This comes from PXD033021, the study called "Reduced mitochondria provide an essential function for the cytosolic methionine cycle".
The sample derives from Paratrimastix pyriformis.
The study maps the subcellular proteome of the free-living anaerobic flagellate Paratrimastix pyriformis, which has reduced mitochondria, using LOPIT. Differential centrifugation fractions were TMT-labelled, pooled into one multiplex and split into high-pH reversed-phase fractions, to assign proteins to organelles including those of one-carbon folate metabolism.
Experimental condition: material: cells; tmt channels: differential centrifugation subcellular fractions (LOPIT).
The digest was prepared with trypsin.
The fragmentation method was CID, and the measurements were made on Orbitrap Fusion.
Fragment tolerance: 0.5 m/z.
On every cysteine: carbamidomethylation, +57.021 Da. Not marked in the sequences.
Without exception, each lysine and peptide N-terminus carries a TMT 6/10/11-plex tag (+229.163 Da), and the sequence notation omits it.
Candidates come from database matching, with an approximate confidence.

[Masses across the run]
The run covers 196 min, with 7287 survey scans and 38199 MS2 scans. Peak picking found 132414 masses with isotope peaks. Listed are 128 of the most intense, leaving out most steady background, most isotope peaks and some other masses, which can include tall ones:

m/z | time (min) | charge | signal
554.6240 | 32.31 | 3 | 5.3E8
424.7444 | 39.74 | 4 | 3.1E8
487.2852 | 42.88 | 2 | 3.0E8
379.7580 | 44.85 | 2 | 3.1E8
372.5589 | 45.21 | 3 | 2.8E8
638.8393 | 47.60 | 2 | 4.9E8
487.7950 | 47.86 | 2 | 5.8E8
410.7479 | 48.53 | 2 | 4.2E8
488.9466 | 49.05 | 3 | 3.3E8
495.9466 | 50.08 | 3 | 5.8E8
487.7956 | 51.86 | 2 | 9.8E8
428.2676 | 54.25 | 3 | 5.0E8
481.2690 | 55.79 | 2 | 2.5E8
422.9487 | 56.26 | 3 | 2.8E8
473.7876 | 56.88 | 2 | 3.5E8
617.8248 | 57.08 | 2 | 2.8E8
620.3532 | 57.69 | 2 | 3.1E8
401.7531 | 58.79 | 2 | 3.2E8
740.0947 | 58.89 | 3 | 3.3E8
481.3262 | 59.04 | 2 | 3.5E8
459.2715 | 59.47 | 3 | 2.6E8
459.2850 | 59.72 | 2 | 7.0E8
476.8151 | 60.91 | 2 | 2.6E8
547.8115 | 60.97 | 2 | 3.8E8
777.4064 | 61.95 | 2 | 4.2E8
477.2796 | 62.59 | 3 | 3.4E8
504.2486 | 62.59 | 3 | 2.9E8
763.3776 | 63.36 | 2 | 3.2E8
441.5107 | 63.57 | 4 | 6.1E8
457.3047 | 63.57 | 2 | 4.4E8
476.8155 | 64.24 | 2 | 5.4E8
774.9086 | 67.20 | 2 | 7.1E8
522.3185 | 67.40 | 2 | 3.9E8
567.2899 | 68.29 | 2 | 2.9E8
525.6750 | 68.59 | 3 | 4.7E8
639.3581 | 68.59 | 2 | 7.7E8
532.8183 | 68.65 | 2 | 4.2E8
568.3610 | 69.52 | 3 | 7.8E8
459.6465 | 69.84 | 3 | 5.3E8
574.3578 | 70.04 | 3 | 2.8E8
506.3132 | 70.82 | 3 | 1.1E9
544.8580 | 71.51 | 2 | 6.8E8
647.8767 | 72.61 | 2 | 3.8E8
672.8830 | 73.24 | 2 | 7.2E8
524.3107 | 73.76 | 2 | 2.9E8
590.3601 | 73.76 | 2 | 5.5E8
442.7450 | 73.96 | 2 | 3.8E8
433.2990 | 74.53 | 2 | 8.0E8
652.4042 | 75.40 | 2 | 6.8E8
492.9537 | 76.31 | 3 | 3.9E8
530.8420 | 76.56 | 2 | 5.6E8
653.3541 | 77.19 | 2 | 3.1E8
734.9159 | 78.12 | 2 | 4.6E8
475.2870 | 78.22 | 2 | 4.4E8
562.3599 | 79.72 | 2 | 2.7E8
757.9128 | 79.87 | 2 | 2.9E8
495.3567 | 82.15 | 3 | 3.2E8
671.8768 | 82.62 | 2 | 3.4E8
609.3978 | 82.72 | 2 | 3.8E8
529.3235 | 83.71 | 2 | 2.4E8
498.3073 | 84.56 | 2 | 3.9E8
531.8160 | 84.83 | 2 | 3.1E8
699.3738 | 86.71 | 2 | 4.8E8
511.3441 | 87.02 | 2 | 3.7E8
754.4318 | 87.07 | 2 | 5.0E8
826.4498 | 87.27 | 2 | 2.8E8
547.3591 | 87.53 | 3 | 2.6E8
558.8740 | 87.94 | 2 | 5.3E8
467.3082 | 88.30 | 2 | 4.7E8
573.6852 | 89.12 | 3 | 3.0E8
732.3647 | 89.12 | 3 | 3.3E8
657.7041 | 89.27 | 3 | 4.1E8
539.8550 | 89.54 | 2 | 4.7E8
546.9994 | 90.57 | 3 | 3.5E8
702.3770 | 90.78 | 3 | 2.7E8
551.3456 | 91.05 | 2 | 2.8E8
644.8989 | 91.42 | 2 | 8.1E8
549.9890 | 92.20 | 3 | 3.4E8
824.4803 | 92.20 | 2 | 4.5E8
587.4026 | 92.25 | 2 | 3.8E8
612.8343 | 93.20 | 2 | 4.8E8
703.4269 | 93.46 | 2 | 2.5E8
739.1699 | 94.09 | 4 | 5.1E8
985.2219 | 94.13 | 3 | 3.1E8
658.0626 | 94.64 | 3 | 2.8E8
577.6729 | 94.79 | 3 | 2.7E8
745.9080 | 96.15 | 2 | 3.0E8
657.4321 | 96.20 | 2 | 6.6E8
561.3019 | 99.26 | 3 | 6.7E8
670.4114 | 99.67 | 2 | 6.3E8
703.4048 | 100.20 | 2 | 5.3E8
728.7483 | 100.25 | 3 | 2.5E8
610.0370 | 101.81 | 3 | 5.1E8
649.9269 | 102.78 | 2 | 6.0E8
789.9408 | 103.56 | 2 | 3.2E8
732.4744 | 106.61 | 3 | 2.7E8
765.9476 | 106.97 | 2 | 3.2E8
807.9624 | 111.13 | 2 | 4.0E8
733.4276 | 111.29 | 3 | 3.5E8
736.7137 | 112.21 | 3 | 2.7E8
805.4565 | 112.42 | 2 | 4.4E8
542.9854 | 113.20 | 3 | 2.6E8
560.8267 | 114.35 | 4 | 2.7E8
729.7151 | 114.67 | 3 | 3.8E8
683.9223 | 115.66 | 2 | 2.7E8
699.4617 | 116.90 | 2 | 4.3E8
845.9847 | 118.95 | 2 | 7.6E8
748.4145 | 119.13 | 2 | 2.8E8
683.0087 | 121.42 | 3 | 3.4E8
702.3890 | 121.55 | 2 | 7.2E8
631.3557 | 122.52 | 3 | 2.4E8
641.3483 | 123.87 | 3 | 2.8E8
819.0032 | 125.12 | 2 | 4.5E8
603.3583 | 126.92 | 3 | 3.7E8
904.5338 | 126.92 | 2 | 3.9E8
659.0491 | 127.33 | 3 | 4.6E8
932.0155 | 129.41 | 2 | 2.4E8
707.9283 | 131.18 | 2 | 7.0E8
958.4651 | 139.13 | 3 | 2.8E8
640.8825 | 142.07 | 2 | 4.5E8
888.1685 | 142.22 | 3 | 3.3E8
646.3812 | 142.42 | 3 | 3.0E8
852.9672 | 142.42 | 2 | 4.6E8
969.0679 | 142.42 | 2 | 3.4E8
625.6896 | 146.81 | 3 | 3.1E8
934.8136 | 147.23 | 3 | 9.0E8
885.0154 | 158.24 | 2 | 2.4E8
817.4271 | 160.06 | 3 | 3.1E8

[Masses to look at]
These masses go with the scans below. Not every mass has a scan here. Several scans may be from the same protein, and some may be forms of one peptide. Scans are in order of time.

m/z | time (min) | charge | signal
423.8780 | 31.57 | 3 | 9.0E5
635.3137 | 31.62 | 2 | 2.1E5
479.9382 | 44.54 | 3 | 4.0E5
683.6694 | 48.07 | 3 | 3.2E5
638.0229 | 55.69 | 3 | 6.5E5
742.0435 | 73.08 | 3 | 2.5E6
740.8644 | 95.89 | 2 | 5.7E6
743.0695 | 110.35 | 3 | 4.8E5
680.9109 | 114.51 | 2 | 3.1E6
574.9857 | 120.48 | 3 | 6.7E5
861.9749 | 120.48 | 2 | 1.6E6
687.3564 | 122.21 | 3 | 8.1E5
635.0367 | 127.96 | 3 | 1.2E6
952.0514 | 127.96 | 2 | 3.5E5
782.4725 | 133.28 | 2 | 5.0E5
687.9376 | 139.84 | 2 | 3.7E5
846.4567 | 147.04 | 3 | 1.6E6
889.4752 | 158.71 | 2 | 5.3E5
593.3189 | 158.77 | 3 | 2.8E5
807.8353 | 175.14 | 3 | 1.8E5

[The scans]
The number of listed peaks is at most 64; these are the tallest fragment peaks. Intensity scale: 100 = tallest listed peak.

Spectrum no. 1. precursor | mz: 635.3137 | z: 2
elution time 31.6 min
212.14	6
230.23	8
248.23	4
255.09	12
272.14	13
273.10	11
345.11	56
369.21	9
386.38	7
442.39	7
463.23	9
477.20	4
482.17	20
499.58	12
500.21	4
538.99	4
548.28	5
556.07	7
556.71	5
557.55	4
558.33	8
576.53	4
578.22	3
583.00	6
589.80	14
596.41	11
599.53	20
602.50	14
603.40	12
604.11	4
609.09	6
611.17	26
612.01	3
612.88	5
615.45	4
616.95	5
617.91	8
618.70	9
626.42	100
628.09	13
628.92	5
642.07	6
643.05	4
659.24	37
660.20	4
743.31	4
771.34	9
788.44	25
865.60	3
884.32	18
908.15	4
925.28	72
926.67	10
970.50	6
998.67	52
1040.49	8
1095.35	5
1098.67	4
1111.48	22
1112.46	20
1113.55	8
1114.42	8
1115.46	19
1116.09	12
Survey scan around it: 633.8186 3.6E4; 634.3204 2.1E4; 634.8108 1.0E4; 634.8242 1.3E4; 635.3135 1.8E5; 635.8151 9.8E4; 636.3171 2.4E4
Peptide call: DHECLNPR
Estimated probability: 99%
Assignments: 255.09 y2-NH3; 272.14 y2; 345.11 b1; 369.21 y3-NH3; 463.23 y7 2+; 482.17 b2; 611.17 b3; 612.01 b3 M+1; 626.42 precursor-H2O 2+; 659.24 y5; 660.20 y5 M+1; 743.31 a4; 771.34 b4; 788.44 y6; 884.32 b5; 925.28 y7; 1095.35 b7

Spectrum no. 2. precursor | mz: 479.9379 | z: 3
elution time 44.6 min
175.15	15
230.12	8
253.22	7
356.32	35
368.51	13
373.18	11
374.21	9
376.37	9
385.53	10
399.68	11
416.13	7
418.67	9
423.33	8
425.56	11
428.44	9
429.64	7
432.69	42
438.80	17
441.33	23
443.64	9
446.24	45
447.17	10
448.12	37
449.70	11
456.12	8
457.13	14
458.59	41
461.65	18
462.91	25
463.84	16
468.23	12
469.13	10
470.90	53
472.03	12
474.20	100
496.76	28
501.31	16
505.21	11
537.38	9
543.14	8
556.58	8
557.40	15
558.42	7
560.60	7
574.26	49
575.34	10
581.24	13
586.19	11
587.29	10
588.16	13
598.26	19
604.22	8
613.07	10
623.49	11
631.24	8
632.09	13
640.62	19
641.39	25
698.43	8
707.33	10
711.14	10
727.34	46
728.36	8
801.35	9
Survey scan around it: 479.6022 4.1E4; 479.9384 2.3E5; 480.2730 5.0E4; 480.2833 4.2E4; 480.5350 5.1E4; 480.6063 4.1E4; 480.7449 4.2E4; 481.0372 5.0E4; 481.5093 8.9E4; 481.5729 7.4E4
Peptide call: LTGPEHQGTIR
Estimated probability: 98%
Assignments: 175.15 y1; 356.32 y6 2+; 416.13 a2; 432.69 b6 2+; 446.24 y4; 447.17 y4 M+1; 474.20 precursor-H2O 3+; 496.76 b7 2+; 501.31 b3; 574.26 y5; 575.34 y5 M+1; 598.26 b4; 727.34 b5; 728.36 b5 M+1

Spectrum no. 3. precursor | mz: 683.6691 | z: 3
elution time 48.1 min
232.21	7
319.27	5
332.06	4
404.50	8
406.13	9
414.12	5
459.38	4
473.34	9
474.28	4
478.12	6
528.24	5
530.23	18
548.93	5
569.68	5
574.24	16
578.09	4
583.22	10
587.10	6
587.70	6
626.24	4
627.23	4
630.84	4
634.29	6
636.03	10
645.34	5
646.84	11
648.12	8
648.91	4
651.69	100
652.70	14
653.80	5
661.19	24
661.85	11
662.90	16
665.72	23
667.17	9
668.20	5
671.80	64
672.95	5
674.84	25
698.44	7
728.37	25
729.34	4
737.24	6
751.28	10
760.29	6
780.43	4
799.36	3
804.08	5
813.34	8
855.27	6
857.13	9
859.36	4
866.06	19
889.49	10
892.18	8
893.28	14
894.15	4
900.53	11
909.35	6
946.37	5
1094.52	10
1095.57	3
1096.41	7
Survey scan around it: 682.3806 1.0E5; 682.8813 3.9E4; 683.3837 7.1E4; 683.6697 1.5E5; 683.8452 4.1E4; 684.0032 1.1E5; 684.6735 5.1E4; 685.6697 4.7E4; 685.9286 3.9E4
Peptide call: SAAAPTPQTEETTESSGR
Estimated probability: 99%
Assignments: 232.21 y2; 406.13 y4; 530.23 b4; 583.22 b10-H2O 2+; 661.19 y12 2+; 728.37 b6; 729.34 b6 M+1; 737.24 y7; 751.28 y14-H2O 2+; 760.29 y14 2+; 813.34 b14-H2O 2+; 857.13 b15-H2O 2+; 866.06 b15 2+; 900.53 b16-H2O 2+; 909.35 b16 2+; 1096.41 y10

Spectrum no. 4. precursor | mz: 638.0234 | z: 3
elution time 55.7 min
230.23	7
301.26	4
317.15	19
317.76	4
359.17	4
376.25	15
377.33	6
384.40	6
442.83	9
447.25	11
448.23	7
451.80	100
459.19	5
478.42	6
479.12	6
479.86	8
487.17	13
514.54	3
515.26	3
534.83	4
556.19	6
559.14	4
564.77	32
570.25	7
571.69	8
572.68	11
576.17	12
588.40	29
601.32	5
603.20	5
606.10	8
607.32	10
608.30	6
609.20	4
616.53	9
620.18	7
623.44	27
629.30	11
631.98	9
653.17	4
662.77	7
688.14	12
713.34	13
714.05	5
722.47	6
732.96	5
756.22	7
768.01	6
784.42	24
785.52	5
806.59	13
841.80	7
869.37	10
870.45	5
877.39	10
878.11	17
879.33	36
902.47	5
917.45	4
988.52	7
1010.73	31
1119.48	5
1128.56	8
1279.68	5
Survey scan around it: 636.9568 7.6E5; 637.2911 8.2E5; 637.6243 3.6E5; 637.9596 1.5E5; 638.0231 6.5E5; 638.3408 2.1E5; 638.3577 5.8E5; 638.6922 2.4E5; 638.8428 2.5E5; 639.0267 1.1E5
Peptide call: AGETPVPEGPDTKR
Estimated probability: 99%
Assignments: 301.26 b1; 317.15 y3 2+; 451.80 y6 2+; 459.19 a3; 487.17 b3; 515.26 y2-NH3; 564.77 y8 2+; 570.25 b4-H2O; 588.40 b4; 616.53 y3-NH3; 662.77 y10 2+; 713.34 y11 2+; 784.42 b6; 785.52 b6 M+1; 806.59 y13 2+; 869.37 b13 2+; 902.47 y6; 1010.73 b8; 1128.56 y8; 1279.68 b11

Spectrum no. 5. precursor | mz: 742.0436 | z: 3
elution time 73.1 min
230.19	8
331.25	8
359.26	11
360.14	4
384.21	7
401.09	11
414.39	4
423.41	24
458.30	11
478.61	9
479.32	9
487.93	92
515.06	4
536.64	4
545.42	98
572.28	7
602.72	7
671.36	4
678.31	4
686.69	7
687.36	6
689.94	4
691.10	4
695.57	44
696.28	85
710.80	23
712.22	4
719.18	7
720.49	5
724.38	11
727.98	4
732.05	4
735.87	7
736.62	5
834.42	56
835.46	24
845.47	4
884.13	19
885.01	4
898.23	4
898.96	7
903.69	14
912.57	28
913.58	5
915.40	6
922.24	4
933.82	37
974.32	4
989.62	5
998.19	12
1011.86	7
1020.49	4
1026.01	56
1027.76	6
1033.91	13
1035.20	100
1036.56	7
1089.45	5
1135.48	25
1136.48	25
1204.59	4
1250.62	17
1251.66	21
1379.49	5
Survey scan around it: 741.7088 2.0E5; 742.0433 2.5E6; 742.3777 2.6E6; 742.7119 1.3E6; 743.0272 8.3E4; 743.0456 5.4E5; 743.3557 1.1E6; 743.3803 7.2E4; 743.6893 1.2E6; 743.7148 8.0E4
Peptide call: EVGGFDSVDDESKPER
Estimated probability: 99%
Assignments: 331.25 a1; 359.26 b1; 360.14 b1 M+1; 384.21 y3-NH3; 401.09 y3; 423.41 y5 2+; 458.30 b2; 487.93 y6 2+; 545.42 y7 2+; 572.28 b4; 602.72 y8 2+; 696.28 y10 2+; 834.42 b6; 835.46 b6 M+1; 845.47 y5; 884.13 y14 2+; 903.69 b13-H2O 2+; 912.57 b13 2+; 933.82 y15 2+; 1020.49 b8; 1089.45 y7; 1135.48 b9; 1204.59 y8; 1250.62 b10; 1379.49 b11

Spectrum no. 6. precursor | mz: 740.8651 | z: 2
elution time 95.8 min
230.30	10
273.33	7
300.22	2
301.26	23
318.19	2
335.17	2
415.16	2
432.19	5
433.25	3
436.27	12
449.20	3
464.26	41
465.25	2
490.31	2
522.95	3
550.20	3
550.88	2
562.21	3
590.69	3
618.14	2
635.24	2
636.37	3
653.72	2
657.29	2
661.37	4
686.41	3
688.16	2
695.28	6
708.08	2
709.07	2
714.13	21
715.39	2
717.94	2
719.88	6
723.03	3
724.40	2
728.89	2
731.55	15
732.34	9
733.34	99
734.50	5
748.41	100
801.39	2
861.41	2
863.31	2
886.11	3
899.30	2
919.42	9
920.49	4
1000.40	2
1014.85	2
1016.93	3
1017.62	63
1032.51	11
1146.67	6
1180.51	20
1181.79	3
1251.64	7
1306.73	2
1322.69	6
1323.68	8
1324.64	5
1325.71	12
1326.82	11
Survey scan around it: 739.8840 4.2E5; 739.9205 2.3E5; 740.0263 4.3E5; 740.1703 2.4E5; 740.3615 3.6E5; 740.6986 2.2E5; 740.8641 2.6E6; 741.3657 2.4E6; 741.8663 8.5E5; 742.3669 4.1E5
Peptide call: AYPGDWLNCR
Estimated probability: 99%
Assignments: 273.33 a1; 301.26 b1; 318.19 y2-NH3; 335.17 y2; 436.27 a2; 449.20 y3; 464.26 b2; 465.25 b2 M+1; 562.21 y4; 590.69 y9 2+; 715.39 b5-H2O; 733.34 b5; 734.50 b5 M+1; 748.41 y5; 919.42 b6; 1000.40 y8-NH3; 1017.62 y8; 1032.51 b7; 1146.67 b8; 1180.51 y9; 1306.73 b9

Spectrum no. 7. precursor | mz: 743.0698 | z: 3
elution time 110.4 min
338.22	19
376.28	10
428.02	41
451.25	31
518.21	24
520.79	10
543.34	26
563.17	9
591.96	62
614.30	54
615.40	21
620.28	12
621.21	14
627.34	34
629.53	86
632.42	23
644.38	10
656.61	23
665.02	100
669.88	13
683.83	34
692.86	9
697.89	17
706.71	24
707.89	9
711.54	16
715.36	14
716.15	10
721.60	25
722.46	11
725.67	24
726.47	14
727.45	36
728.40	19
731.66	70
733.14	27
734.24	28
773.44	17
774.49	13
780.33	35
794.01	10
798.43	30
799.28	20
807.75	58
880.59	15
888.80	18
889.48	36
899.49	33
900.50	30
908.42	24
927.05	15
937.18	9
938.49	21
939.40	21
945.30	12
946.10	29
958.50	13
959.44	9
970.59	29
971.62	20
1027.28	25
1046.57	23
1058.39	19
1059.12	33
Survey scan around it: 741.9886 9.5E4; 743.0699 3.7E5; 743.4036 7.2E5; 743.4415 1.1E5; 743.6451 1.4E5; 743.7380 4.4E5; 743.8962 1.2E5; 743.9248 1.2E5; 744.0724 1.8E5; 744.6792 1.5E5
Peptide call: SIITEGQGNQATALYLYR
Estimated probability: 90%
Assignments: 338.22 y2; 451.25 y3; 543.34 b3; 614.30 y4; 615.40 y4 M+1; 629.53 b10 2+; 644.38 b4; 665.02 b11 2+; 715.36 b12 2+; 727.45 y5; 728.40 y5 M+1; 773.44 b5; 780.33 y6-H2O; 798.43 y6; 807.75 b14 2+; 899.49 y7; 958.50 b7; 959.44 b7 M+1; 970.59 y8; 971.62 y8 M+1; 1027.28 b17 2+

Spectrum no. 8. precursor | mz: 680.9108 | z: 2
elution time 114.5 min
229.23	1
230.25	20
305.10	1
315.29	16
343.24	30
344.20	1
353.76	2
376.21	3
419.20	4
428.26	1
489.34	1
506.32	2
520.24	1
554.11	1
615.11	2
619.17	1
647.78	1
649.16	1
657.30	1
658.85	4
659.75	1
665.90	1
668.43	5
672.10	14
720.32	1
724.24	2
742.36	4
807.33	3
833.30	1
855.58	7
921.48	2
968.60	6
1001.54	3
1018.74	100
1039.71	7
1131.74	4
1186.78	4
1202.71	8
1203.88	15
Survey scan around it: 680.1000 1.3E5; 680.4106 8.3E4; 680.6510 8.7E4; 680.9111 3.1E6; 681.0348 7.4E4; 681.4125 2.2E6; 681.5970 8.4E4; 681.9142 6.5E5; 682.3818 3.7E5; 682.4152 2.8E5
Peptide call: LPNSTLLAFR
Estimated probability: 99%
Assignments: 315.29 a1; 343.24 b1; 376.21 y3-NH3; 506.32 y4; 672.10 precursor-H2O 2+; 742.36 b5; 807.33 y7; 855.58 b6; 921.48 y8; 968.60 b7; 1001.54 y9-NH3; 1018.74 y9; 1039.71 b8; 1186.78 b9

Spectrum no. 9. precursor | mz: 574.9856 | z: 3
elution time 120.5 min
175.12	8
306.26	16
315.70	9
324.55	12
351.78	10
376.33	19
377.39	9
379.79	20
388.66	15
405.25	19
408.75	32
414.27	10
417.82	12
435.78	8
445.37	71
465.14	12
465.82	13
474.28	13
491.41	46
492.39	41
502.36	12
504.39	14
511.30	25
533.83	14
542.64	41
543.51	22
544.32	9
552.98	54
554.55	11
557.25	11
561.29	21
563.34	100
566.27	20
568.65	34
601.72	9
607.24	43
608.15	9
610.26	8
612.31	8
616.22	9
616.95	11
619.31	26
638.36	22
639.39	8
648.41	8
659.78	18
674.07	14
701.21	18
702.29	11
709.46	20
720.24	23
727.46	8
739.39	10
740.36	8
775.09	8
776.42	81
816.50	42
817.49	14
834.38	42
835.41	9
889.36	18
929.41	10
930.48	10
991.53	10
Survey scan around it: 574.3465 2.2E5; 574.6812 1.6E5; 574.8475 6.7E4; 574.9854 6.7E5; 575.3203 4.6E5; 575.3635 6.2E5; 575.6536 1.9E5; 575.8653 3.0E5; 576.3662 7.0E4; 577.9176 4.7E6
Peptide call: AIFSQLNTDVVMR
Estimated probability: 99%
Assignments: 175.12 y1; 306.26 y2; 405.25 y3; 414.27 b2; 417.82 y7 2+; 445.37 b6 2+; 474.28 y8 2+; 502.36 b7 2+; 504.39 y4; 552.98 b8 2+; 561.29 b3; 610.26 b9 2+; 619.31 y5; 648.41 b4; 659.78 b10 2+; 709.46 b11 2+; 720.24 y6; 775.09 b12 2+; 776.42 b5; 834.38 y7; 835.41 y7 M+1; 930.48 y8-NH3

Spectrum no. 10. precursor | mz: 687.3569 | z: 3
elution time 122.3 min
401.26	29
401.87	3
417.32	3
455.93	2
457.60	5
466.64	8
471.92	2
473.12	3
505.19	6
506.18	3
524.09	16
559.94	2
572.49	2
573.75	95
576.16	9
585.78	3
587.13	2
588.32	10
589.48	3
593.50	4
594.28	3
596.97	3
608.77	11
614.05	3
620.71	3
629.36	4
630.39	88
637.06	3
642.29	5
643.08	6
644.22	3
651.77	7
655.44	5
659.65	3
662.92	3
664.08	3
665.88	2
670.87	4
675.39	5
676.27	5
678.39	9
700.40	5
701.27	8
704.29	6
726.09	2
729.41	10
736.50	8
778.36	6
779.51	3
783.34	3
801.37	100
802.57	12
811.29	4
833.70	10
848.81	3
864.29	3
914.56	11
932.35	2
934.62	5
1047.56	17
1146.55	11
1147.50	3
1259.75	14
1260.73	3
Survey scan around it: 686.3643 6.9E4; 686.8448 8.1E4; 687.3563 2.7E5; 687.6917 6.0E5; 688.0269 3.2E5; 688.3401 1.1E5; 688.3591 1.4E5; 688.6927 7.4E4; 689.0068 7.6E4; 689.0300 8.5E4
Peptide call: EMTLEVDVLPQAN[Deamidated]GSAR
Estimated probability: 90%
Assignments: 401.26 y8 2+; 466.64 b6 2+; 505.19 y5; 573.75 b8 2+; 576.16 y6; 630.39 b9 2+; 801.37 y8; 802.57 y8 M+1; 914.56 y9 or b6-H2O; 932.35 b6; 1047.56 b7; 1146.55 b8; 1147.50 b8 M+1; 1259.75 b9; 1260.73 b9 M+1

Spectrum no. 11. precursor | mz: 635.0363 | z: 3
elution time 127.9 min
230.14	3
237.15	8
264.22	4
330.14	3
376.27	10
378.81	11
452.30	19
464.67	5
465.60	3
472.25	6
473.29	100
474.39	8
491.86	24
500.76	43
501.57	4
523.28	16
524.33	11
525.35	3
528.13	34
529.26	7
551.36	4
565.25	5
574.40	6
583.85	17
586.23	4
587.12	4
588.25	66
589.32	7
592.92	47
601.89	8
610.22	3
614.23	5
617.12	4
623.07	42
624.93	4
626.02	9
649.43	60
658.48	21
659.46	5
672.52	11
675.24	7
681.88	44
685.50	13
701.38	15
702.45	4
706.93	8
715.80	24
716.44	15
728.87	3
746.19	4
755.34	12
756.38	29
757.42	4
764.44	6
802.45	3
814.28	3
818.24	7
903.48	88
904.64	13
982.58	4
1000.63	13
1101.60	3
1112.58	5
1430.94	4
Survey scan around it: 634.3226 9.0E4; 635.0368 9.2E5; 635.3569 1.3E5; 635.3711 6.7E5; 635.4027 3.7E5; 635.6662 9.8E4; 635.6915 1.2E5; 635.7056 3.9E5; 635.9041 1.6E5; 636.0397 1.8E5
Peptide call: ADGLVAFPTTLDPK
Estimated probability: 99%
Assignments: 376.27 y1; 378.81 b6 2+; 452.30 b7 2+ or y6 2+; 473.29 y2; 474.39 y2 M+1; 491.86 b8-H2O 2+ or y7-H2O 2+; 500.76 y7 2+ or b8 2+; 551.36 b9 2+; 565.25 y8-H2O 2+; 574.40 y8 2+; 586.23 b4; 588.25 y3; 589.32 y3 M+1; 592.92 b10-H2O 2+; 601.89 b10 2+; 649.43 b11-H2O 2+; 658.48 b11 2+; 685.50 b5; 701.38 y4; 702.45 y4 M+1; 715.80 y11 2+ or b12 2+; 755.34 b13-H2O 2+; 756.38 b6; 757.42 b6 M+1; 764.44 b13 2+; 802.45 y5; 903.48 y6 or b7; 1000.63 y7 or b8; 1101.60 b9; 1430.94 y11

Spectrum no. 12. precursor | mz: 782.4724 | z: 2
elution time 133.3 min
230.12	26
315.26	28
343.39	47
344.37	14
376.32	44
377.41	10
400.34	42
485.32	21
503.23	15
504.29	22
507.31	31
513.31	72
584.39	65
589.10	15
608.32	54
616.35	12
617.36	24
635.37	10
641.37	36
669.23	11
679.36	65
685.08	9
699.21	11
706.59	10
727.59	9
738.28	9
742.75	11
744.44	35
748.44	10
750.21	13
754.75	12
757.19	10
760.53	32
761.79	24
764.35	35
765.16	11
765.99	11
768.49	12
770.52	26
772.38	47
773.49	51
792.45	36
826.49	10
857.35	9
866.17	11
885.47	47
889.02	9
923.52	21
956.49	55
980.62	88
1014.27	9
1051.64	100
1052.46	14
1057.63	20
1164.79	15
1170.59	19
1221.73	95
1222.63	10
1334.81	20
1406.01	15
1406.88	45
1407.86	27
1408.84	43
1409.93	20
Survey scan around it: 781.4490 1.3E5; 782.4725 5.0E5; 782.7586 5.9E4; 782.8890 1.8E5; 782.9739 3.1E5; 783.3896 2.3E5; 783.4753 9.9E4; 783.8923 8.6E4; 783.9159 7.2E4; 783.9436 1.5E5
Peptide call: none found

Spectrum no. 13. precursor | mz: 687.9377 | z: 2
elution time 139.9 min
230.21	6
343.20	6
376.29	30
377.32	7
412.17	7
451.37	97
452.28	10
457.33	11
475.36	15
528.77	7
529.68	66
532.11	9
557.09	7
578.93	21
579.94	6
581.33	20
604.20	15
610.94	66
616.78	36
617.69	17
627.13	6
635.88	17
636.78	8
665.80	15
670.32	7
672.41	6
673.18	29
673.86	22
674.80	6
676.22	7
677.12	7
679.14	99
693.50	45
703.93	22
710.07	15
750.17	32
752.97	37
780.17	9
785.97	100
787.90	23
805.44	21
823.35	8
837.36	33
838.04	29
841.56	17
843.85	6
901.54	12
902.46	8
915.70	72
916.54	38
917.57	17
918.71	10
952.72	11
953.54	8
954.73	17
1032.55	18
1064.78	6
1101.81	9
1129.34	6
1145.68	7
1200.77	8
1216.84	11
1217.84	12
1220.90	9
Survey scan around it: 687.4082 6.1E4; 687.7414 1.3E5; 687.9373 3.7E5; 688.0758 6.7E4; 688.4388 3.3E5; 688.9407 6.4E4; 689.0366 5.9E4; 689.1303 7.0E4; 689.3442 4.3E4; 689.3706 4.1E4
Peptide call: LNIGTILFVR
Estimated probability: 95%
Assignments: 343.20 b1; 457.33 b2; 679.14 precursor-H2O 2+; 805.44 y7; 841.56 b6; 901.54 y8-NH3; 902.46 y8-NH3 M+1; 954.73 b7; 1032.55 y9; 1101.81 b8; 1200.77 b9

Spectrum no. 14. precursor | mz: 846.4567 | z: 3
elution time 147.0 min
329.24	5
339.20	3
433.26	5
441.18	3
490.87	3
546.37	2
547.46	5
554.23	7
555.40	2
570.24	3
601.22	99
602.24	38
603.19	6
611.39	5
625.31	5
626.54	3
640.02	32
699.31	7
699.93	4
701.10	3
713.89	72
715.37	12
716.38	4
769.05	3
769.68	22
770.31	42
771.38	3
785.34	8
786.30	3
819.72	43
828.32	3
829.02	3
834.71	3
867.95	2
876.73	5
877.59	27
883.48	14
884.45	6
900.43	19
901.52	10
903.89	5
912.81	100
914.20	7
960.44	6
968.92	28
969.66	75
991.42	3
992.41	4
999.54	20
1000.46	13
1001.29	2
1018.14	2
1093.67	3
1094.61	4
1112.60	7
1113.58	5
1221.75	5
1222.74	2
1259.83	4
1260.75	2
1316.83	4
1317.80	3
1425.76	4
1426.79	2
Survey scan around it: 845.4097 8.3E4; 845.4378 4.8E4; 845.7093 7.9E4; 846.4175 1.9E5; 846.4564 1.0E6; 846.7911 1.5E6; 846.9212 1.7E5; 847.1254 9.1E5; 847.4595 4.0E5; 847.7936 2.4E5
Peptide call: VGPAASGNPLQGFIVDALPAEER
Estimated probability: 99%
Assignments: 329.24 b1; 433.26 y3; 554.23 b4; 555.40 b4 M+1; 601.22 y5; 602.24 y5 M+1; 611.39 b11 2+; 625.31 b5; 640.02 b12 2+; 713.89 b13 2+; 770.31 b14 2+; 785.34 y7; 786.30 y7 M+1; 819.72 b15 2+; 883.48 b8; 884.45 b8 M+1; 900.43 y8; 901.52 y8 M+1; 912.81 b17 2+; 968.92 b18 2+; 992.41 y19 2+; 999.54 y9; 1000.46 y9 M+1; 1093.67 b10; 1094.61 y10-H2O; 1112.60 y10; 1113.58 y10 M+1; 1221.75 b11; 1222.74 b11 M+1; 1259.83 y11; 1316.83 y12; 1317.80 y12 M+1; 1425.76 b13; 1426.79 b13 M+1

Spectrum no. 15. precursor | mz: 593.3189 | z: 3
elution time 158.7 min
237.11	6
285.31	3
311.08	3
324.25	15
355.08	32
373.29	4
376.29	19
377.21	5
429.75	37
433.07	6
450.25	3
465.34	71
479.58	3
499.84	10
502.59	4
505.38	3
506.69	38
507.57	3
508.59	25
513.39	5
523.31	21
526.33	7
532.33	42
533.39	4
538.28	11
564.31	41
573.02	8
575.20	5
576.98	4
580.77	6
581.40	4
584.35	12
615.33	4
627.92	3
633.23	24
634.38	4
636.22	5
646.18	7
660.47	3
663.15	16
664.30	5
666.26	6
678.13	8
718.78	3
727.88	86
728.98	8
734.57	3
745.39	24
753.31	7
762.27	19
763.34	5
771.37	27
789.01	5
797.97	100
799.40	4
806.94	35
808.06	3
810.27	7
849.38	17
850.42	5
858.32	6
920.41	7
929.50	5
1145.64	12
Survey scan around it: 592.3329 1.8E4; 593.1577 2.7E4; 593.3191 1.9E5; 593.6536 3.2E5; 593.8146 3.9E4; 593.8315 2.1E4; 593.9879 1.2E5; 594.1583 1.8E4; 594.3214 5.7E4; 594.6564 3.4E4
Peptide call: DTAEVLASEPLVSAF
Estimated probability: 99%
Assignments: 237.11 y2; 324.25 y3; 429.75 b6 2+; 465.34 b7 2+; 499.84 b8-H2O 2+; 508.59 b8 2+ or y10-H2O 2+; 564.31 b9-H2O 2+; 615.33 y6-H2O; 633.23 y6; 634.38 y6 M+1; 646.18 b4; 678.13 b11 2+; 727.88 b12 2+; 745.39 b5; 762.27 y7; 763.34 y7 M+1; 771.37 b13 2+; 797.97 b14-H2O 2+; 806.94 b14 2+; 849.38 y8; 850.42 y8 M+1; 858.32 b6; 920.41 y9; 929.50 b7; 1145.64 b9

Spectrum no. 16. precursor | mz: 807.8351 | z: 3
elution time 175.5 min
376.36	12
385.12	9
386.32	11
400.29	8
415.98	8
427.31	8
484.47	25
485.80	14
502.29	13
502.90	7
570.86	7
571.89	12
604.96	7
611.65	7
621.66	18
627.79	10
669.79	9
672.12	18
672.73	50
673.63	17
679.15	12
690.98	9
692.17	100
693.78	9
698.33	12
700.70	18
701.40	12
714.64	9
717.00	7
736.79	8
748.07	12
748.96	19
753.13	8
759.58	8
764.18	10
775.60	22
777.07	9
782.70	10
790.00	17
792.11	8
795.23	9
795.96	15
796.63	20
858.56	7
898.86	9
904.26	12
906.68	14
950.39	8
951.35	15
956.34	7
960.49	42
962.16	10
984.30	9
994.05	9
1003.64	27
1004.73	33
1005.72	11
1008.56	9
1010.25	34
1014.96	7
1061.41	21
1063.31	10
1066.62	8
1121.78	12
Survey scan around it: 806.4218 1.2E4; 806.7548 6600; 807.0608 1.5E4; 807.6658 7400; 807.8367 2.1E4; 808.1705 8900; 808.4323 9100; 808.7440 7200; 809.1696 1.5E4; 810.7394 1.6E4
Peptide call: unknown

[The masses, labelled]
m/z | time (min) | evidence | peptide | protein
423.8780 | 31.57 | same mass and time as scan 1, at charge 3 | DHECLNPR | Right handed beta helix domain-containing protein (A0ABQ8ULA3)
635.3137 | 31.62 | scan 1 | DHECLNPR | Right handed beta helix domain-containing protein (A0ABQ8ULA3)
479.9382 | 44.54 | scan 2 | LTGPEHQGTIR | Right handed beta helix domain-containing protein (A0ABQ8ULA3)
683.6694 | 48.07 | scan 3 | SAAAPTPQTEETTESSGR | Signal recognition particle subunit SRP19 (A0ABQ8UUX8)
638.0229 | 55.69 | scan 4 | AGETPVPEGPDTKR | Signal recognition particle subunit SRP19 (A0ABQ8UUX8)
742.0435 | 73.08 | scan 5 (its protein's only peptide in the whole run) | EVGGFDSVDDESKPER | AMP deaminase (A0ABQ8UMY7) (rests on one peptide)
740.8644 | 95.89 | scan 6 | AYPGDWLNCR | Signal recognition particle subunit SRP19 (A0ABQ8UUX8)
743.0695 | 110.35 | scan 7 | SIITEGQGNQATALYLYR | Right handed beta helix domain-containing protein (A0ABQ8ULA3)
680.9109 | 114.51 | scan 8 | LPNSTLLAFR | Peroxisomal assembly protein PEX3 (A0ABQ8UHP2)
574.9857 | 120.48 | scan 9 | AIFSQLNTDVVMR | Peroxisomal assembly protein PEX3 (A0ABQ8UHP2)
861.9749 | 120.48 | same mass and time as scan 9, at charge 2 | AIFSQLNTDVVMR | Peroxisomal assembly protein PEX3 (A0ABQ8UHP2)
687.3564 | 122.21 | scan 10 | EMTLEVDVLPQAN[Deamidated]GSAR | Ribosomal RNA-processing protein 42 (A0ABQ8URE8)
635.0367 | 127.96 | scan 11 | ADGLVAFPTTLDPK | Right handed beta helix domain-containing protein (A0ABQ8ULA3)
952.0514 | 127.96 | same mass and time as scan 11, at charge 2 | ADGLVAFPTTLDPK | Right handed beta helix domain-containing protein (A0ABQ8ULA3)
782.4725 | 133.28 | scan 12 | unknown | -
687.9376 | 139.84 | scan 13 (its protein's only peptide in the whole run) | LNIGTILFVR | Cation channel sperm-associated protein subunit beta (A0ABQ8U9G5) (rests on one peptide)
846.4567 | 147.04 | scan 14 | VGPAASGNPLQGFIVDALPAEER | Ribosomal RNA-processing protein 42 (A0ABQ8URE8)
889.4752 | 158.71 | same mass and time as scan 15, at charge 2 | DTAEVLASEPLVSAF | Peroxisomal assembly protein PEX3 (A0ABQ8UHP2)
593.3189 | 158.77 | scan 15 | DTAEVLASEPLVSAF | Peroxisomal assembly protein PEX3 (A0ABQ8UHP2)
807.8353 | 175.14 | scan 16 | unknown | -

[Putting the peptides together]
- Scans 1, 2, 7 and 11: 4 peptides of Right handed beta helix domain-containing protein (PAPYR_5482, A0ABQ8ULA3). These scans cover residues 344-354, 1068-1085, 1216-1223 and 1339-1352 of its 1689 residues.
- Scans 3, 4 and 6: 3 peptides of Signal recognition particle subunit SRP19 (PAPYR_124, A0ABQ8UUX8). These scans cover residues 7-20, 72-81 and 128-145 of its 150 residues.
- Scans 8, 9 and 15: 3 peptides of Peroxisomal assembly protein PEX3 (PAPYR_5495, A0ABQ8UHP2). These scans cover residues 46-55, 75-87 and 310-324 of its 424 residues.
- Scans 10 and 14: 2 peptides of Ribosomal RNA-processing protein 42 (PAPYR_3831, A0ABQ8URE8). These scans cover residues 30-46 and 277-299 of its 412 residues.